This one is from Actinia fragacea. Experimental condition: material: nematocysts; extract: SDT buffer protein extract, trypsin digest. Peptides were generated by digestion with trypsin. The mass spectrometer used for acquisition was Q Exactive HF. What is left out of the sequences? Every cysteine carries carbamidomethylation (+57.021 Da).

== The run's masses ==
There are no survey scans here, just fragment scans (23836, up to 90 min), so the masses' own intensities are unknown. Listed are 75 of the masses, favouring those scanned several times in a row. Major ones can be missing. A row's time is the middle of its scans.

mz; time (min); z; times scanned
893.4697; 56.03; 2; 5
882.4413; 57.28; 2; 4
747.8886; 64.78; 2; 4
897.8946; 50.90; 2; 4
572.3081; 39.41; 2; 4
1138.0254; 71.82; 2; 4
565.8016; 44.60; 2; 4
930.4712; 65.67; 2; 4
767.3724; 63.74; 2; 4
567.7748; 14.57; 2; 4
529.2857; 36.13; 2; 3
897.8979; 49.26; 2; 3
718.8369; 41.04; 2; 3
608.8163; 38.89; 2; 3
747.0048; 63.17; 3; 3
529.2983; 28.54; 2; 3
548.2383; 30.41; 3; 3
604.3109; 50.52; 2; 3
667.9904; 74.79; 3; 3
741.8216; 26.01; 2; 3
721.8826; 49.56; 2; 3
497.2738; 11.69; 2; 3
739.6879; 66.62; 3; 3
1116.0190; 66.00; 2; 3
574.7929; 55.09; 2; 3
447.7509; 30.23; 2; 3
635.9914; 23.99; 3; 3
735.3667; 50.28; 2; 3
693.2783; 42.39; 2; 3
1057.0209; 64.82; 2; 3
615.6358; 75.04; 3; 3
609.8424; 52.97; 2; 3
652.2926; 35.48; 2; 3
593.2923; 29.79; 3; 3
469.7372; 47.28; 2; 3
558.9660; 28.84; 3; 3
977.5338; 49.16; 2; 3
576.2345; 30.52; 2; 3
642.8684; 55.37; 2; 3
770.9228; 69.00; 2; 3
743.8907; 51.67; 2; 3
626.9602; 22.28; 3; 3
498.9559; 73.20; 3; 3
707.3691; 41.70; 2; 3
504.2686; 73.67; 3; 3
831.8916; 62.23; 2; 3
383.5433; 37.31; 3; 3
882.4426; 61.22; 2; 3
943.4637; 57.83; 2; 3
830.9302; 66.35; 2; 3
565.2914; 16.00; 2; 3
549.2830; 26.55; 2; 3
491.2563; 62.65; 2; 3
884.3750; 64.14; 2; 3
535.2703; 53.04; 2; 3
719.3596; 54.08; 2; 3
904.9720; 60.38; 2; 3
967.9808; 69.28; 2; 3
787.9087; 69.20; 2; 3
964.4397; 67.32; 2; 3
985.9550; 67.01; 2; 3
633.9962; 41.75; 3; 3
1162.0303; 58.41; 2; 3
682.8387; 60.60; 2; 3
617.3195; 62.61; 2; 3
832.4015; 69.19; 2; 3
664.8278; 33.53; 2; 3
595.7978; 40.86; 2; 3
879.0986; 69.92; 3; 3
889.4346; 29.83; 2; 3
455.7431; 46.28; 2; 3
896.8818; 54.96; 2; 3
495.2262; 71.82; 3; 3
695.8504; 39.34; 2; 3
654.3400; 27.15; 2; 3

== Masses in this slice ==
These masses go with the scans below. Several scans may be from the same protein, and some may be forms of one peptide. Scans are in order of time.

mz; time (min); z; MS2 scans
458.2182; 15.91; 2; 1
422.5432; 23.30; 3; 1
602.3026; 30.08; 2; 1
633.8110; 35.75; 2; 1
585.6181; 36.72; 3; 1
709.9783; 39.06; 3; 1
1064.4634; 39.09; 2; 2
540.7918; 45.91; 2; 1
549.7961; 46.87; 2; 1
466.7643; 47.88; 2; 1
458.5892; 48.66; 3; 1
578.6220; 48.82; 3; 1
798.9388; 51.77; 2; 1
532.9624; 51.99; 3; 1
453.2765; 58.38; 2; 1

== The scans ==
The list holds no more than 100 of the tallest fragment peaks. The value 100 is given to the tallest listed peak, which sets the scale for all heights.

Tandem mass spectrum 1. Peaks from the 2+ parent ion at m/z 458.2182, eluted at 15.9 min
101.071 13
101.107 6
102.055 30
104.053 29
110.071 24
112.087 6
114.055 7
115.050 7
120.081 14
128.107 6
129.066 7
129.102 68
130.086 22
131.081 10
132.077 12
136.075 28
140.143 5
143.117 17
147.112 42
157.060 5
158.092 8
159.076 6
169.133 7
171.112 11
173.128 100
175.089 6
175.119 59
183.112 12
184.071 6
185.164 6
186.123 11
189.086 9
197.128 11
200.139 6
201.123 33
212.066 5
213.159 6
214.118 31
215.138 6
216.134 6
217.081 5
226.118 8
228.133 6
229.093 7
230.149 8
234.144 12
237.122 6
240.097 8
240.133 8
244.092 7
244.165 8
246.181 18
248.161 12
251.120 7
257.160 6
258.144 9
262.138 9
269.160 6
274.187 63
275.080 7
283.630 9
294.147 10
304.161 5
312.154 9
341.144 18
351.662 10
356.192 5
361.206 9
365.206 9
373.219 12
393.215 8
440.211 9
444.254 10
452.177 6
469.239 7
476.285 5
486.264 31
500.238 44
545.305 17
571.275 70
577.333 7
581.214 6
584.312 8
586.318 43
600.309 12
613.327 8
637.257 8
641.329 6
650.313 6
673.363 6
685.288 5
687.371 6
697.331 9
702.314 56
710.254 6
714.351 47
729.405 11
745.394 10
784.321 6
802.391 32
Fragment annotation: {"175.119": "y1 +R", "500.238": "y4 +GMH", "571.275": "y5 +A", "702.314": "y6 +M", "351.662": "y6^2", "115.050": "b2 +GG", "214.118": "b3 +V", "158.092": "y1-NH3", "685.288": "y6-NH3", "186.123": "a3", "104.053": "immonium M", "110.071": "immonium H", "112.087": "immonium R-NH3"}
Matches:
1) GGVMAGMHR (near certain, 98%)

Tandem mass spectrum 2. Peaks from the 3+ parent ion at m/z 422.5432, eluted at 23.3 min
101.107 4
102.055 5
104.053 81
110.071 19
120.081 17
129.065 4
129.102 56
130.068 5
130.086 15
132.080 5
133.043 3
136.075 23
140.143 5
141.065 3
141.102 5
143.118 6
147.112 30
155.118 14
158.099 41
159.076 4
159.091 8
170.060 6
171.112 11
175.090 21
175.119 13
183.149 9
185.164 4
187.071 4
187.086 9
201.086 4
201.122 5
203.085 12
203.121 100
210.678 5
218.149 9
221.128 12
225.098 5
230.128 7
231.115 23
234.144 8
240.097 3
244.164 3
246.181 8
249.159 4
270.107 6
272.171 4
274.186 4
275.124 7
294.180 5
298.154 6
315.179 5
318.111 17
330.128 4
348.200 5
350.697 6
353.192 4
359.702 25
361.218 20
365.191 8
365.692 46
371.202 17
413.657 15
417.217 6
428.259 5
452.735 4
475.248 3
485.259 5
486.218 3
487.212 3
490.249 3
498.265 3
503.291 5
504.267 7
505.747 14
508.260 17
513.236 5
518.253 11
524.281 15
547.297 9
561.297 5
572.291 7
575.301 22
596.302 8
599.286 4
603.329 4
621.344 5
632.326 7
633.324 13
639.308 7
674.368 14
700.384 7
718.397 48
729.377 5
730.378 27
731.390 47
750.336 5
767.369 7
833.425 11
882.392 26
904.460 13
Fragment annotation: {"147.112": "y1 +K", "234.144": "y2 +S", "371.202": "y3 +H", "508.260": "y4 +H", "621.344": "y5 +L", "718.397": "y6 +P", "359.702": "y6^2", "833.425": "y7 +D", "417.217": "y7^2", "904.460": "y8 +A", "452.735": "y8^2", "518.253": "y9^2 +M", "231.115": "b2 +MV", "129.102": "y1-H2O", "130.086": "y1-NH3", "353.192": "y3-H2O", "490.249": "y4-H2O", "603.329": "y5-H2O", "700.384": "y6-H2O", "350.697": "y6-H2O^2", "203.121": "a2", "318.111": "internal MAD", "348.200": "internal PLH", "485.259": "internal PLHH", "572.291": "internal PLHHS", "101.107": "immonium K", "104.053": "immonium M", "110.071": "immonium H"}
Matches:
1) MVMADPLHHSK (near certain, 99%)
Apparently also in the isolation window: AWKDQDYSVR (3+), giving y1 175.119, y2 274.186, y3 361.218, y4 524.281, y5 639.308, y6 767.369, y7 882.392

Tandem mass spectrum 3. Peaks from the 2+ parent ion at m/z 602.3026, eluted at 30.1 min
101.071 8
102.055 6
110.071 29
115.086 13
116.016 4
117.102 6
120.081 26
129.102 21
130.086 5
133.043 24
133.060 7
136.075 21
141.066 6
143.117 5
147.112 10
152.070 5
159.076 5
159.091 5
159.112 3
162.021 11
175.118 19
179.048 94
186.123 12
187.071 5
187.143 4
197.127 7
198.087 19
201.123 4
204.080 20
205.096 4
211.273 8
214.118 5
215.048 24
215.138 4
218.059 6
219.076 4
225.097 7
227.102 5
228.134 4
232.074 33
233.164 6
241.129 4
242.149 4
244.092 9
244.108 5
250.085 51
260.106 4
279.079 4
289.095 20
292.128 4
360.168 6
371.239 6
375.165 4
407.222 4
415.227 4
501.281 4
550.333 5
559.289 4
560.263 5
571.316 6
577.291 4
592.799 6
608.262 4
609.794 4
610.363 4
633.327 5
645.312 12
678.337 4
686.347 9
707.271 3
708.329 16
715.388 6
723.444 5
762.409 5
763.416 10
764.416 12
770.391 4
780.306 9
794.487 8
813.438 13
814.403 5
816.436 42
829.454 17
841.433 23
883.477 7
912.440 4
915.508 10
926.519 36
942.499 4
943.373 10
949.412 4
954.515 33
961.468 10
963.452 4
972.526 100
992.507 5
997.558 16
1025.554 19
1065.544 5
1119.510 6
Fragment annotation: {"179.048": "y1 +C", "250.085": "y2 +A", "559.289": "y5 +PVI", "715.388": "y6 +R", "816.436": "y7 +T", "915.508": "y8 +V", "972.526": "y9 +G", "232.074": "b2 +AC", "289.095": "b3 +G", "645.312": "b6 +VTR", "841.433": "b8 +PV", "954.515": "b9 +I", "1025.554": "b10 +A", "204.080": "a2", "813.438": "a8", "926.519": "a9", "997.558": "a10", "133.043": "immonium C(cam)"}
Matches:
1) ACGVTRPVIAC (near certain, 99%)

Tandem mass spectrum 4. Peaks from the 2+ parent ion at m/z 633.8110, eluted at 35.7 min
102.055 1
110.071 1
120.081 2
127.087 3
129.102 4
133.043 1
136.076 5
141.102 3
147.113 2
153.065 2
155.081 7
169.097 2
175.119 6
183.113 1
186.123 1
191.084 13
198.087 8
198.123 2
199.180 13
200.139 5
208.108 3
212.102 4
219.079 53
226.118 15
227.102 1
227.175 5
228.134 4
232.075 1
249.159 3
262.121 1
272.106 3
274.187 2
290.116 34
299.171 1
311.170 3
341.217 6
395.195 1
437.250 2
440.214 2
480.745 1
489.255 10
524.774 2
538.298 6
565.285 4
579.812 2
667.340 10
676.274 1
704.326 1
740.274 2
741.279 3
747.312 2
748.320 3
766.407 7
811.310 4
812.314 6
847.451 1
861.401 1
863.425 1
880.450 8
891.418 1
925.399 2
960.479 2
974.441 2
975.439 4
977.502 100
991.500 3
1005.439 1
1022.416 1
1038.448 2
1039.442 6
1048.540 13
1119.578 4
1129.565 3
Fragment annotation: {"175.119": "y1 +R", "274.187": "y2 +V", "437.250": "y3 +Y", "538.298": "y4 +T", "667.340": "y5 +E", "766.407": "y6 +V", "880.450": "y7 +N", "977.502": "y8 +P", "489.255": "y8^2", "1048.540": "y9 +A", "524.774": "y9^2", "1119.578": "y10 +A", "219.079": "b2 +M(ox)A", "290.116": "b3 +A", "863.425": "y7-NH3", "960.479": "y8-NH3", "480.745": "y8-NH3^2", "155.081": "b2-CH4SO", "226.118": "b3-CH4SO", "272.106": "b3-H2O", "191.084": "a2", "262.121": "a3", "141.102": "internal AP-CO", "169.097": "internal AP", "212.102": "internal PN", "311.170": "internal PNV", "440.214": "internal PNVE", "704.326": "internal PNVETY", "102.055": "immonium E", "136.076": "immonium Y"}
Matches:
1) M(ox)AAPNVETYVR (near certain, 99%)

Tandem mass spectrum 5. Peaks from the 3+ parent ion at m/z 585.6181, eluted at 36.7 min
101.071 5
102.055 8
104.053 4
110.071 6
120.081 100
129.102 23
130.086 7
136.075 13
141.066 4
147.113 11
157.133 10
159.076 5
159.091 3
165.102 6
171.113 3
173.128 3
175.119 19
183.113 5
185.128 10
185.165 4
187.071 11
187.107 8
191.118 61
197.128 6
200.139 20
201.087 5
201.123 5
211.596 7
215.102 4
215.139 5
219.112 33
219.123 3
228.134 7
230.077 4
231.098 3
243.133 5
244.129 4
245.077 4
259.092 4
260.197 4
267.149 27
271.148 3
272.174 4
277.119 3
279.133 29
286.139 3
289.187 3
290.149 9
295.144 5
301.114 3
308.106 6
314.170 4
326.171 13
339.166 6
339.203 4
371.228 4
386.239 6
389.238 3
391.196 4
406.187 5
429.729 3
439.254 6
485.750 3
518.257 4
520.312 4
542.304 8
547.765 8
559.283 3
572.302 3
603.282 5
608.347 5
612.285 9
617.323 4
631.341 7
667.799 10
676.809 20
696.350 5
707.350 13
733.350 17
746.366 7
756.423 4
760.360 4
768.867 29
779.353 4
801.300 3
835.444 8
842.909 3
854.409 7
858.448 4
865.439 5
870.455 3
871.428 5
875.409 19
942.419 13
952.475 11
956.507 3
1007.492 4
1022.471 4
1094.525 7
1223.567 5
Fragment annotation: {"175.119": "y1 +R", "406.187": "y3 +AC", "707.350": "y6 +STL", "835.444": "y7 +K", "1007.492": "y9 +GD", "1094.525": "y10 +S", "547.765": "y10^2", "1223.567": "y11 +E", "612.285": "y11^2", "676.809": "y12^2 +E", "733.350": "y13^2 +L", "768.867": "y14^2 +A", "219.112": "b2 +AF", "290.149": "b3 +A", "667.799": "y12-H2O^2", "760.360": "y14-NH3^2", "191.118": "a2", "157.133": "internal AL-CO", "185.128": "internal AL", "197.128": "internal TL-H2O", "215.139": "internal TL", "231.098": "internal EE-CO", "243.133": "internal LE", "244.129": "internal DK", "259.092": "internal EE", "314.170": "internal ALE", "102.055": "immonium E", "120.081": "immonium F"}
Matches:
1) AFALEESGDKSTLACR (near certain, 99%)

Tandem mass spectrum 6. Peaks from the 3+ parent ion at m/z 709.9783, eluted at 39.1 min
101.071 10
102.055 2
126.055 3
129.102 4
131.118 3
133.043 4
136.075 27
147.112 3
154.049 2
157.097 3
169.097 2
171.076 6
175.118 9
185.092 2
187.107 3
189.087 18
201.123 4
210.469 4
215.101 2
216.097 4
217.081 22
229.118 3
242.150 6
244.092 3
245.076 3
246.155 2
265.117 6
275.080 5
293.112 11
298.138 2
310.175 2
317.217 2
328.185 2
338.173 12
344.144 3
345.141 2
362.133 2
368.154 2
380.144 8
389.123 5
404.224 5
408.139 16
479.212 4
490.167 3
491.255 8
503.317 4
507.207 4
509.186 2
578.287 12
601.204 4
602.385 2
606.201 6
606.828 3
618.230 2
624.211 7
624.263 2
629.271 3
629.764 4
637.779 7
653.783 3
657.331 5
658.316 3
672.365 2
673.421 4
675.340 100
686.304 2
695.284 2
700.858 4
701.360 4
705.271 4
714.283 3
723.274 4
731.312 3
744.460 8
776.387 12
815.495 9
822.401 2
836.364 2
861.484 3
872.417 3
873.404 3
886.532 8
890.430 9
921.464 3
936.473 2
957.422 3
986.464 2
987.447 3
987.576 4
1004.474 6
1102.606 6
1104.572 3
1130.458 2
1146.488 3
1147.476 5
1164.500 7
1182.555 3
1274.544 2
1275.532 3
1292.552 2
Fragment annotation: {"175.118": "y1 +R", "246.155": "y2 +A", "404.224": "y4 +GT", "491.255": "y5 +S", "578.287": "y6 +S", "675.340": "y7 +P", "338.173": "y7^2", "776.387": "y8 +T", "890.430": "y9 +N", "1004.474": "y10 +N", "1164.500": "y11 +C", "1292.552": "y12 +Q", "217.081": "b2 +SE", "380.144": "b3 +Y", "509.186": "b4 +E", "624.211": "b5 +D", "723.274": "b6 +V", "836.364": "b7 +L", "657.331": "y7-H2O", "658.316": "y7-NH3", "872.417": "y9-H2O", "873.404": "y9-NH3", "986.464": "y10-H2O", "987.447": "y10-NH3", "1146.488": "y11-H2O", "1147.476": "y11-NH3", "1274.544": "y12-H2O", "1275.532": "y12-NH3", "637.779": "y12-H2O^2", "362.133": "b3-H2O", "606.201": "b5-H2O", "705.271": "b6-H2O", "189.087": "a2", "695.284": "a6", "157.097": "internal PS-CO", "185.092": "internal PS", "187.107": "internal DV-CO", "215.101": "internal DV", "216.097": "internal NT", "242.150": "internal LQ", "245.076": "internal ED", "265.117": "internal EY-CO", "275.080": "internal CN", "293.112": "internal EY", "328.185": "internal DVL", "344.144": "internal EDV", "389.123": "internal CNN", "408.139": "internal YED", "490.167": "internal CNNT", "507.207": "internal YEDV", "101.071": "immonium Q", "102.055": "immonium E", "133.043": "immonium C(cam)", "136.075": "immonium Y"}
Matches:
1) SEYEDVLQCNNTPSSGTAR (near certain, 99%)
Apparently also in the isolation window: TSQDTAAAAVSVGLK (2+), giving y1 147.112, y3 317.217, y5 503.317, y6 602.385, y7 673.421, y8 744.460, y9 815.495, y10 886.532, y11 987.576, y12 1102.606

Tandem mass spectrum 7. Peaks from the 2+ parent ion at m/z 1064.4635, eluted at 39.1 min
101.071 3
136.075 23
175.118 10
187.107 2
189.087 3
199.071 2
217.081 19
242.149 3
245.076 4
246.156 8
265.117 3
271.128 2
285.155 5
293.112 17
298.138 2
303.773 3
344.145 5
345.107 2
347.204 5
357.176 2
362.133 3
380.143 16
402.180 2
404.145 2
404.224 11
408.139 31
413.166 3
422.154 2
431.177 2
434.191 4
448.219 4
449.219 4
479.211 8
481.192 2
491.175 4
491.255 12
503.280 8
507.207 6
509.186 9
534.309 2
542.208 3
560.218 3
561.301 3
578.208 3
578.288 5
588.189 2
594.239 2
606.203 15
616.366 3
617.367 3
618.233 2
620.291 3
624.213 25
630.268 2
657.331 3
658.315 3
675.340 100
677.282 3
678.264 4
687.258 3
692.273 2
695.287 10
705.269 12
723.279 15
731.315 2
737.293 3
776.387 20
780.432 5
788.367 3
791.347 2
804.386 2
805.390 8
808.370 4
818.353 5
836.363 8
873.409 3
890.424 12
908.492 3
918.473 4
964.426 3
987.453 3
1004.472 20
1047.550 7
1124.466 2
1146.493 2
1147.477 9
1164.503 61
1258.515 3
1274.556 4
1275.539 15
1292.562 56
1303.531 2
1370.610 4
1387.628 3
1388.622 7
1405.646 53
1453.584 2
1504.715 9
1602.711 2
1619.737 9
The same neutral mass as scan 6, at another charge and at about the same time. The peaks in common include scan 6's y5, y6, y7, y8, y9, y10, y11 and y12.
Fragment annotation: {"175.118": "y1 +R", "246.156": "y2 +A", "347.204": "y3 +T", "404.224": "y4 +G", "491.255": "y5 +S", "578.288": "y6 +S", "675.340": "y7 +P", "776.387": "y8 +T", "890.424": "y9 +N", "1004.472": "y10 +N", "1164.503": "y11 +C", "1292.562": "y12 +Q", "1405.646": "y13 +L", "1504.715": "y14 +V", "1619.737": "y15 +D", "217.081": "b2 +SE", "380.143": "b3 +Y", "509.186": "b4 +E", "624.213": "b5 +D", "723.279": "b6 +V", "836.363": "b7 +L", "964.426": "b8 +Q", "1453.584": "b12", "657.331": "y7-H2O", "658.315": "y7-NH3", "873.409": "y9-NH3", "987.453": "y10-NH3", "1146.493": "y11-H2O", "1147.477": "y11-NH3", "1274.556": "y12-H2O", "1275.539": "y12-NH3", "1387.628": "y13-H2O", "1388.622": "y13-NH3", "1602.711": "y15-NH3", "199.071": "b2-H2O", "362.133": "b3-H2O", "491.175": "b4-H2O", "606.203": "b5-H2O", "705.269": "b6-H2O", "818.353": "b7-H2O", "189.087": "a2", "481.192": "a4", "695.287": "a6", "808.370": "a7", "242.149": "internal LQ", "245.076": "internal ED", "265.117": "internal EY-CO", "293.112": "internal EY", "344.145": "internal EDV", "402.180": "internal LQC", "404.145": "internal EYE-H2O", "408.139": "internal YED", "422.154": "internal EYE", "507.207": "internal YEDV", "101.071": "immonium Q", "136.075": "immonium Y"}
Matches:
1) SEYEDVLQCNNTPSSGTAR (near certain, 99%)

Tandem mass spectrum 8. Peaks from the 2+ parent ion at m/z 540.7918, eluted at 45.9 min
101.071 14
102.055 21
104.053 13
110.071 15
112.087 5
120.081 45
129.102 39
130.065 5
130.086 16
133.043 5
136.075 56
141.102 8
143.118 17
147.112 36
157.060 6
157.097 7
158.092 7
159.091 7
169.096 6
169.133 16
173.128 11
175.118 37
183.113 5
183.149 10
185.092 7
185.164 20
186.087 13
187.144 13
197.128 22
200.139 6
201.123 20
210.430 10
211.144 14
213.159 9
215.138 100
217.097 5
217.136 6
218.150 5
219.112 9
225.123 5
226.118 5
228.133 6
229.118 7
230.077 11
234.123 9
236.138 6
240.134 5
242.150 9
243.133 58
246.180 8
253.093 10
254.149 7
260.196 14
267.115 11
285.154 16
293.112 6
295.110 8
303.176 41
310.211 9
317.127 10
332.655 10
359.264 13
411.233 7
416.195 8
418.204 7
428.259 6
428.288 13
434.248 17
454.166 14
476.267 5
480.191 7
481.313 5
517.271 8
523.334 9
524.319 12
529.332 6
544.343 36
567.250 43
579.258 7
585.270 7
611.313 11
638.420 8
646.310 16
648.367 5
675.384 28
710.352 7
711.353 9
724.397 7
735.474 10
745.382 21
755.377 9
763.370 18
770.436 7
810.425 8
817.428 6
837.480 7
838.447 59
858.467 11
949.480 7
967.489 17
Fragment annotation: {"147.112": "y1 +K", "260.196": "y2 +L", "359.264": "y3 +V", "544.343": "y5 +GQ", "675.384": "y6 +M", "838.447": "y7 +Y", "967.489": "y8 +E", "243.133": "b2 +LE", "129.102": "y1-H2O", "130.086": "y1-NH3", "949.480": "y8-H2O", "225.123": "b2-H2O", "215.138": "a2", "285.154": "internal GQV", "317.127": "internal MGQ", "416.195": "internal MGQV", "480.191": "internal YMGQ", "101.071": "immonium Q", "102.055": "immonium E", "104.053": "immonium M", "136.075": "immonium Y"}
Matches:
1) LEYMGQVLK (near certain, 99%)

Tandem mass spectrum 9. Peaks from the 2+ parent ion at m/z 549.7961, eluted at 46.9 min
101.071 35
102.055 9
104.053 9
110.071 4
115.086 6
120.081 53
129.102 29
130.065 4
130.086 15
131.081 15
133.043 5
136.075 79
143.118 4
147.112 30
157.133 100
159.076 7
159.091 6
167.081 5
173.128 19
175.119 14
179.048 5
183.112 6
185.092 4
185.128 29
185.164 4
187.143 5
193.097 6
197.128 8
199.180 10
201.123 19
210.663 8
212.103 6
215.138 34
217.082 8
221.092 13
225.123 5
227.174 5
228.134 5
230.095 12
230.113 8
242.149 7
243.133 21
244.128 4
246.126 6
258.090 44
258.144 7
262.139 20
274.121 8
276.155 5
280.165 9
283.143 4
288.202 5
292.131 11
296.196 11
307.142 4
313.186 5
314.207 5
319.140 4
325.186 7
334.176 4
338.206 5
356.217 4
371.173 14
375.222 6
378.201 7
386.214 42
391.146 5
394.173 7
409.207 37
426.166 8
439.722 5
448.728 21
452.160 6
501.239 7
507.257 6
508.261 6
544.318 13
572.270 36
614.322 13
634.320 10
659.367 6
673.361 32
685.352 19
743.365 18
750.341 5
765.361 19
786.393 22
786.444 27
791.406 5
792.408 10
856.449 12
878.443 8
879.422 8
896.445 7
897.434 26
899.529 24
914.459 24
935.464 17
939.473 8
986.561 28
Fragment annotation: {"147.112": "y1 +K", "262.139": "y2 +D", "409.207": "y3 +F", "572.270": "y4 +Y", "685.352": "y5 +L", "914.459": "y7 +QT", "185.128": "b2 +AL", "313.186": "b3 +Q", "129.102": "y1-H2O", "130.086": "y1-NH3", "244.128": "y2-H2O", "334.176": "y5-H2O^2", "896.445": "y7-H2O", "897.434": "y7-NH3", "448.728": "y7-H2O^2", "157.133": "a2", "187.143": "internal TL-CO", "197.128": "internal TL-H2O", "212.103": "internal QT-H2O", "215.138": "internal TL", "230.113": "internal QT", "242.149": "internal LQ", "378.201": "internal TLY", "426.166": "internal YFD", "101.071": "immonium Q", "120.081": "immonium F", "136.075": "immonium Y"}
Matches:
1) ALQTLYFDK (near certain, 98%)

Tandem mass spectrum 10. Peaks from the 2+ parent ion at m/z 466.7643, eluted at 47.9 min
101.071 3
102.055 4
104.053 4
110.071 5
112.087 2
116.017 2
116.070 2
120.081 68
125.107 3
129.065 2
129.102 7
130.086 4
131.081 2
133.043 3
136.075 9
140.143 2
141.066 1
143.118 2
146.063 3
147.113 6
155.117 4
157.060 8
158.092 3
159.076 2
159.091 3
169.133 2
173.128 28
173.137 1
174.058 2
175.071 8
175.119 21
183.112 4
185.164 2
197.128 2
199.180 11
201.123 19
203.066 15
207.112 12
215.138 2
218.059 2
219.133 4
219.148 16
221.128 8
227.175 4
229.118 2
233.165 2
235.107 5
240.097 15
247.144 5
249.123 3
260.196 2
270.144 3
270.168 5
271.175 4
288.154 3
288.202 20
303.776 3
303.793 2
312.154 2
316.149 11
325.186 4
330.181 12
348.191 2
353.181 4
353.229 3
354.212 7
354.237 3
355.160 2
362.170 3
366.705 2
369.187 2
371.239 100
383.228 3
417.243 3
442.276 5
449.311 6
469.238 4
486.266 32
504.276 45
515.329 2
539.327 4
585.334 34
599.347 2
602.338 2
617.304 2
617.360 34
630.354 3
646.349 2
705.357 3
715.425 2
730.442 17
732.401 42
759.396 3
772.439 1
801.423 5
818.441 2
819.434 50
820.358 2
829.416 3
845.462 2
Fragment annotation: {"175.119": "y1 +R", "371.239": "y3 +PV", "486.266": "y4 +D", "585.334": "y5 +V", "732.401": "y6 +F", "366.705": "y6^2", "819.434": "y7 +S", "201.123": "b2 +LS", "348.191": "b3 +F", "158.092": "y1-NH3", "353.229": "y3-H2O", "354.212": "y3-NH3", "469.238": "y4-NH3", "801.423": "y7-H2O", "183.112": "b2-H2O", "330.181": "b3-H2O", "173.128": "a2", "169.133": "internal PV-CO", "197.128": "internal PV", "207.112": "internal SF-CO", "219.148": "internal FV-CO", "235.107": "internal SF", "247.144": "internal FV", "312.154": "internal VDP", "362.170": "internal FVD", "112.087": "immonium R-NH3", "120.081": "immonium F"}
Matches:
1) LSFVDPVR (near certain, 99%)

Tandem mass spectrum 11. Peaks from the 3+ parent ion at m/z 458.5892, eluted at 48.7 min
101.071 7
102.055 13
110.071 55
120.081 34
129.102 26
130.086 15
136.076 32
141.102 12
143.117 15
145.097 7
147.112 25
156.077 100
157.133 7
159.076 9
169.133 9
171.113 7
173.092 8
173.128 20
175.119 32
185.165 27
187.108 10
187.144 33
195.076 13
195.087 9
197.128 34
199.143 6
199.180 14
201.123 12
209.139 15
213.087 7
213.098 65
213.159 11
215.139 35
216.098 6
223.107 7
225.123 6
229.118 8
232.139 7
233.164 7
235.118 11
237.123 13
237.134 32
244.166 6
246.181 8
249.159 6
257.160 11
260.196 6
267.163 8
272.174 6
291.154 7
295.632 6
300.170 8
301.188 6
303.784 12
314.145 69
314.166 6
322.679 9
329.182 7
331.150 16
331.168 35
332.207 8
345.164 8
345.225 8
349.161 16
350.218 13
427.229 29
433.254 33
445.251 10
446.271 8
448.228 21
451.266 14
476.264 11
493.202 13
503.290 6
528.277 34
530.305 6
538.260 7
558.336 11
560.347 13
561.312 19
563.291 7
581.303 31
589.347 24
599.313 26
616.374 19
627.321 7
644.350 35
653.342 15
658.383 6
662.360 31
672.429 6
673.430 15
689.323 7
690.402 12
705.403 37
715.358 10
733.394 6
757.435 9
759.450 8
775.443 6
Fragment annotation: {"156.077": "y1 +H", "213.098": "y2 +G", "314.145": "y3 +T", "427.229": "y4 +L", "528.277": "y5 +T", "599.313": "y6 +A", "349.161": "b3 +NPH", "448.228": "b4 +V", "561.312": "b5 +I", "662.360": "b6 +T", "775.443": "b7 +I", "195.087": "y2-H2O", "581.303": "y6-H2O", "291.154": "y6-H2O^2", "195.076": "b2-NH3", "331.150": "b3-H2O", "644.350": "b6-H2O", "322.679": "b6-H2O^2", "757.435": "b7-H2O", "350.218": "internal HVI", "451.266": "internal HVIT", "110.071": "immonium H"}
Matches:
1) NPHVITIATLTGH (near certain, 99%)

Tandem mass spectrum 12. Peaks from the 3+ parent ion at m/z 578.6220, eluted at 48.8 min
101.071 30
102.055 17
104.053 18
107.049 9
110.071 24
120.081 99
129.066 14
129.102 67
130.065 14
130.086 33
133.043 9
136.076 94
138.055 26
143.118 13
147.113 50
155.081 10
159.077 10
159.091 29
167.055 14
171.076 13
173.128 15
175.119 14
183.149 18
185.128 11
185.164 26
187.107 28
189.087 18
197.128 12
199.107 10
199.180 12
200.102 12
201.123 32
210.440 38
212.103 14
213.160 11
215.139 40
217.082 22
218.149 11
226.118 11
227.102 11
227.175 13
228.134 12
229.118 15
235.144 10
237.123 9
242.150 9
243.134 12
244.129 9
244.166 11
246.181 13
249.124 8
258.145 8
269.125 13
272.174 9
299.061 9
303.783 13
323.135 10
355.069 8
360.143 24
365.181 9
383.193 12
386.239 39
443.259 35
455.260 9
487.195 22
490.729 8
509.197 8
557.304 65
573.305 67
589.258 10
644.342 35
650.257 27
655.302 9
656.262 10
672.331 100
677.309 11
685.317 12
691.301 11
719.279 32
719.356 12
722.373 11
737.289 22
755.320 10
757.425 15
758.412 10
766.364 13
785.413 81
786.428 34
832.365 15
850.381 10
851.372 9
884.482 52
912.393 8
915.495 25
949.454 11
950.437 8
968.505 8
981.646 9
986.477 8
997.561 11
Fragment annotation: {"147.113": "y1 +K", "218.149": "y2 +A", "386.239": "y4 +PA", "443.259": "y5 +G", "557.304": "y6 +N", "672.331": "y7 +D", "785.413": "y8 +L", "884.482": "y9 +V", "997.561": "y10 +I", "487.195": "b5", "650.257": "b6 +Y", "737.289": "b7 +S", "850.381": "b8 +I", "129.102": "y1-H2O", "130.086": "y1-NH3", "201.123": "y2-NH3", "655.302": "y7-NH3", "155.081": "b2-CH4SO", "212.103": "b3-CH4SO", "719.279": "b7-H2O", "832.365": "b8-H2O", "226.118": "internal GPA", "269.125": "internal GPN", "104.053": "immonium M", "136.076": "immonium Y"}
Matches:
1) AM(ox)GPNYSIVLDNGPAAK (near certain, 99%)

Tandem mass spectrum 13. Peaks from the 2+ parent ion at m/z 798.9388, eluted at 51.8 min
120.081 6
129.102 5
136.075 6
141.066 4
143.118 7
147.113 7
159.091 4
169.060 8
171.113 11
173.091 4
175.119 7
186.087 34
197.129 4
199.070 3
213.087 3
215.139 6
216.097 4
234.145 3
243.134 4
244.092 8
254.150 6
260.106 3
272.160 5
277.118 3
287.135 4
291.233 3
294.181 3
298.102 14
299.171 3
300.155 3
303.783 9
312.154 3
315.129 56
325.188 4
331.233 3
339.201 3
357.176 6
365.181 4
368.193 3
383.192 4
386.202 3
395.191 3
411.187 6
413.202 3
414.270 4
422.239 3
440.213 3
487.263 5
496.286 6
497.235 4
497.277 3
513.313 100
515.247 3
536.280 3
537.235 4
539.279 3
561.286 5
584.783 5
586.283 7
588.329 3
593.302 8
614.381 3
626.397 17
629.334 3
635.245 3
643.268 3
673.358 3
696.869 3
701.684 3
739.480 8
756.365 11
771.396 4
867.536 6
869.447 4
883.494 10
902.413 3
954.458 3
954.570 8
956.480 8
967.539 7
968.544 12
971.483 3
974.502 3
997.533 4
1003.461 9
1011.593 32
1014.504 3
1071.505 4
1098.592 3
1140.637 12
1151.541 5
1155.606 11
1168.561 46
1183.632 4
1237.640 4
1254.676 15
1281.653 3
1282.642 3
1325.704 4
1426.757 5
Fragment annotation: {"175.119": "y1 +R", "513.313": "y4 +PQI", "626.397": "y5 +I", "739.480": "y6 +L", "867.536": "y7 +Q", "954.570": "y8 +S", "1011.593": "y9 +G", "1140.637": "y10 +E", "1254.676": "y11 +N", "1325.704": "y12 +A", "1426.757": "y13 +T", "171.113": "b2 +AV", "272.160": "b3 +T", "586.283": "b6 +ANE", "971.483": "b10", "496.286": "y4-NH3", "1237.640": "y11-NH3", "254.150": "b3-H2O", "325.188": "b4-H2O", "440.213": "b5-NH3", "954.458": "b10-NH3", "143.118": "a2", "287.135": "internal TAN", "315.129": "internal ANE", "339.201": "internal IPQ", "386.202": "internal VTAN"}
Matches:
1) AVTANEGSQLIPQIR (near certain, 99%)

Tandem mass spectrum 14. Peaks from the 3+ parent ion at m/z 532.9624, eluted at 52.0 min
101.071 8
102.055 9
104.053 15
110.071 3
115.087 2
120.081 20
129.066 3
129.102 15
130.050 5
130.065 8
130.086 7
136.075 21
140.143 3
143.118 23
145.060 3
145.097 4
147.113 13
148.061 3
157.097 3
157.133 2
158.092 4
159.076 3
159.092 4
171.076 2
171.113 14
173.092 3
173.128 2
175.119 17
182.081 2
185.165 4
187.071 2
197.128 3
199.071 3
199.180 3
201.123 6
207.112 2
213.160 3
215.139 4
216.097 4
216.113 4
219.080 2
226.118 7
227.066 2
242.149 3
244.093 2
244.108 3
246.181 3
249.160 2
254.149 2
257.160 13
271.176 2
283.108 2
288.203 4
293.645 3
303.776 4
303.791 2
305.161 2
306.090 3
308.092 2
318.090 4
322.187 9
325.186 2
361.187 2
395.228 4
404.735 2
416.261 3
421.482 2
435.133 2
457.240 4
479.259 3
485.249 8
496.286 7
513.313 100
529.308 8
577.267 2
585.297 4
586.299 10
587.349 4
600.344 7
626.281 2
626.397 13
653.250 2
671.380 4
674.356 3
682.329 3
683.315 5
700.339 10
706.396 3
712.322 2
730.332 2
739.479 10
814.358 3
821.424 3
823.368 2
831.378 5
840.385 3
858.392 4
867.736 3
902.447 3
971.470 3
Same neutral mass as scan 13, at another charge and at about the same time. Shared peaks include that scan's b2, b10, y1, y4, y5 and y6.
Fragment annotation: {"175.119": "y1 +R", "288.203": "y2 +I", "416.261": "y3 +Q", "513.313": "y4 +P", "257.160": "y4^2", "626.397": "y5 +I", "739.479": "y6 +L", "171.113": "b2 +AV", "457.240": "b5 +TAN", "730.332": "b8 +EGS", "858.392": "b9 +Q", "971.470": "b10 +L", "158.092": "y1-NH3", "271.176": "y2-NH3", "496.286": "y4-NH3", "254.149": "b3-H2O", "325.186": "b4-H2O", "626.281": "b7-NH3", "712.322": "b8-H2O", "840.385": "b9-H2O", "143.118": "a2", "101.071": "immonium Q", "102.055": "immonium E"}
Matches:
1) AVTANEGSQLIPQIR (near certain, 99%)

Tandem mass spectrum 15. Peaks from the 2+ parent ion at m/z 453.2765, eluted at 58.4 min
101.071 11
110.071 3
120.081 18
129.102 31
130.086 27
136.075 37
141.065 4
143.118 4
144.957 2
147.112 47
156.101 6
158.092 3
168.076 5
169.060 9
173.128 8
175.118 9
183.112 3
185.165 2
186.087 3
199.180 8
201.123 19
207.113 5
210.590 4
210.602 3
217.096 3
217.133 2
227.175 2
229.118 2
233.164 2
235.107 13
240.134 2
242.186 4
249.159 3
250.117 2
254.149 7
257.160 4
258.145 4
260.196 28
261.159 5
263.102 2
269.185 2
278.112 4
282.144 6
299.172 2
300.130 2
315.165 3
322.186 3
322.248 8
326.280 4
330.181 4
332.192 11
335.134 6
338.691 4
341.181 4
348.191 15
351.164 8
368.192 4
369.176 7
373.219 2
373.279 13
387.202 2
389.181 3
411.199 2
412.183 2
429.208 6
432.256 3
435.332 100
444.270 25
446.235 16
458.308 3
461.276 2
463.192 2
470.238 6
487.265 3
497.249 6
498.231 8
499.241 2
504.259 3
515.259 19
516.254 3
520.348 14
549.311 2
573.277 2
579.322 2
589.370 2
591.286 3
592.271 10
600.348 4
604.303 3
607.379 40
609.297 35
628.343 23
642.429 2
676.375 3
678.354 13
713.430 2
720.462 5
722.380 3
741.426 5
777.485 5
Fragment annotation: {"147.112": "y1 +K", "260.196": "y2 +L", "373.279": "y3 +L", "520.348": "y4 +F", "607.379": "y5 +S", "720.462": "y6 +L", "777.485": "y7 +G", "186.087": "b2 +QG", "299.172": "b3 +L", "129.102": "y1-H2O", "130.086": "y1-NH3", "242.186": "y2-H2O", "589.370": "y5-H2O", "168.076": "b2-H2O", "169.060": "b2-NH3", "282.144": "b3-NH3", "368.192": "b4-H2O", "369.176": "b4-NH3", "515.259": "b5-H2O", "628.343": "b6-H2O", "741.426": "b7-H2O", "101.071": "a1", "158.092": "a2", "444.270": "precursor-H2O^2", "240.134": "internal GLS-H2O", "258.145": "internal GLS", "330.181": "internal LSF-H2O", "348.191": "internal LSF", "461.276": "internal LSFL", "120.081": "immonium F"}
Matches:
1) QGLSFLLK (near certain, 99%)

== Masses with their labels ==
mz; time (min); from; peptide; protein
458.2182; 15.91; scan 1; GGVMAGMHR; Aminopeptidase W07G4.4 (A0A6P8IMG4)
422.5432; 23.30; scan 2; MVMADPLHHSK; Aminopeptidase W07G4.4 (A0A6P8IMG4)
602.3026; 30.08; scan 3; ACGVTRPVIAC; NHP2-like protein 1 (A0A6P8IUJ9)
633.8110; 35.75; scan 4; M(ox)AAPNVETYVR; Aminopeptidase W07G4.4 (A0A6P8IMG4)
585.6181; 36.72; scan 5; AFALEESGDKSTLACR; Extended synaptotagmin-2-like (A0A6P8IFY4)
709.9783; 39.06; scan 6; SEYEDVLQCNNTPSSGTAR; Aminopeptidase W07G4.4 (A0A6P8IMG4)
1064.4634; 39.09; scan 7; SEYEDVLQCNNTPSSGTAR; Aminopeptidase W07G4.4 (A0A6P8IMG4)
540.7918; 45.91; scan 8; LEYMGQVLK; Cholesterol 24-hydroxylase (A0A6P8IKY2)
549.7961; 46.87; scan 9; ALQTLYFDK; Extended synaptotagmin-2-like (A0A6P8IFY4)
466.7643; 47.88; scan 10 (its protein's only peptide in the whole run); LSFVDPVR; Zinc finger FYVE domain-containing protein 21-like (A0A6P8IMJ7) (rests on one peptide)
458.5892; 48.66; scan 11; NPHVITIATLTGH; Aminopeptidase W07G4.4 (A0A6P8IMG4)
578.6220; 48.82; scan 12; AM(ox)GPNYSIVLDNGPAAK; Aminopeptidase W07G4.4 (A0A6P8IMG4)
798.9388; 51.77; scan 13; AVTANEGSQLIPQIR; NHP2-like protein 1 (A0A6P8IUJ9)
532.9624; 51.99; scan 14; AVTANEGSQLIPQIR; NHP2-like protein 1 (A0A6P8IUJ9)
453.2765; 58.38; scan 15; QGLSFLLK; Extended synaptotagmin-2-like (A0A6P8IFY4)

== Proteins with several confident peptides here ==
- Scans 1, 2, 4, 6, 7, 11 and 12: 6 peptides of Aminopeptidase W07G4.4 (LOC116302420, A0A6P8IMG4, Actinia tenebrosa). These scans cover residues 189-199, 276-284, 350-360, 368-380, 384-400 and 435-453 of its 514 residues.
- Scans 3, 13 and 14: 2 peptides of NHP2-like protein 1 (LOC116304264, A0A6P8IUJ9, Actinia tenebrosa). These scans cover residues 92-117 of its 128 residues.
- Scans 5, 9 and 15: 3 peptides of Extended synaptotagmin-2-like (LOC116300826, A0A6P8IFY4, Actinia tenebrosa). These scans cover residues 920-928, 1260-1267 and 1308-1323 of its 1528 residues.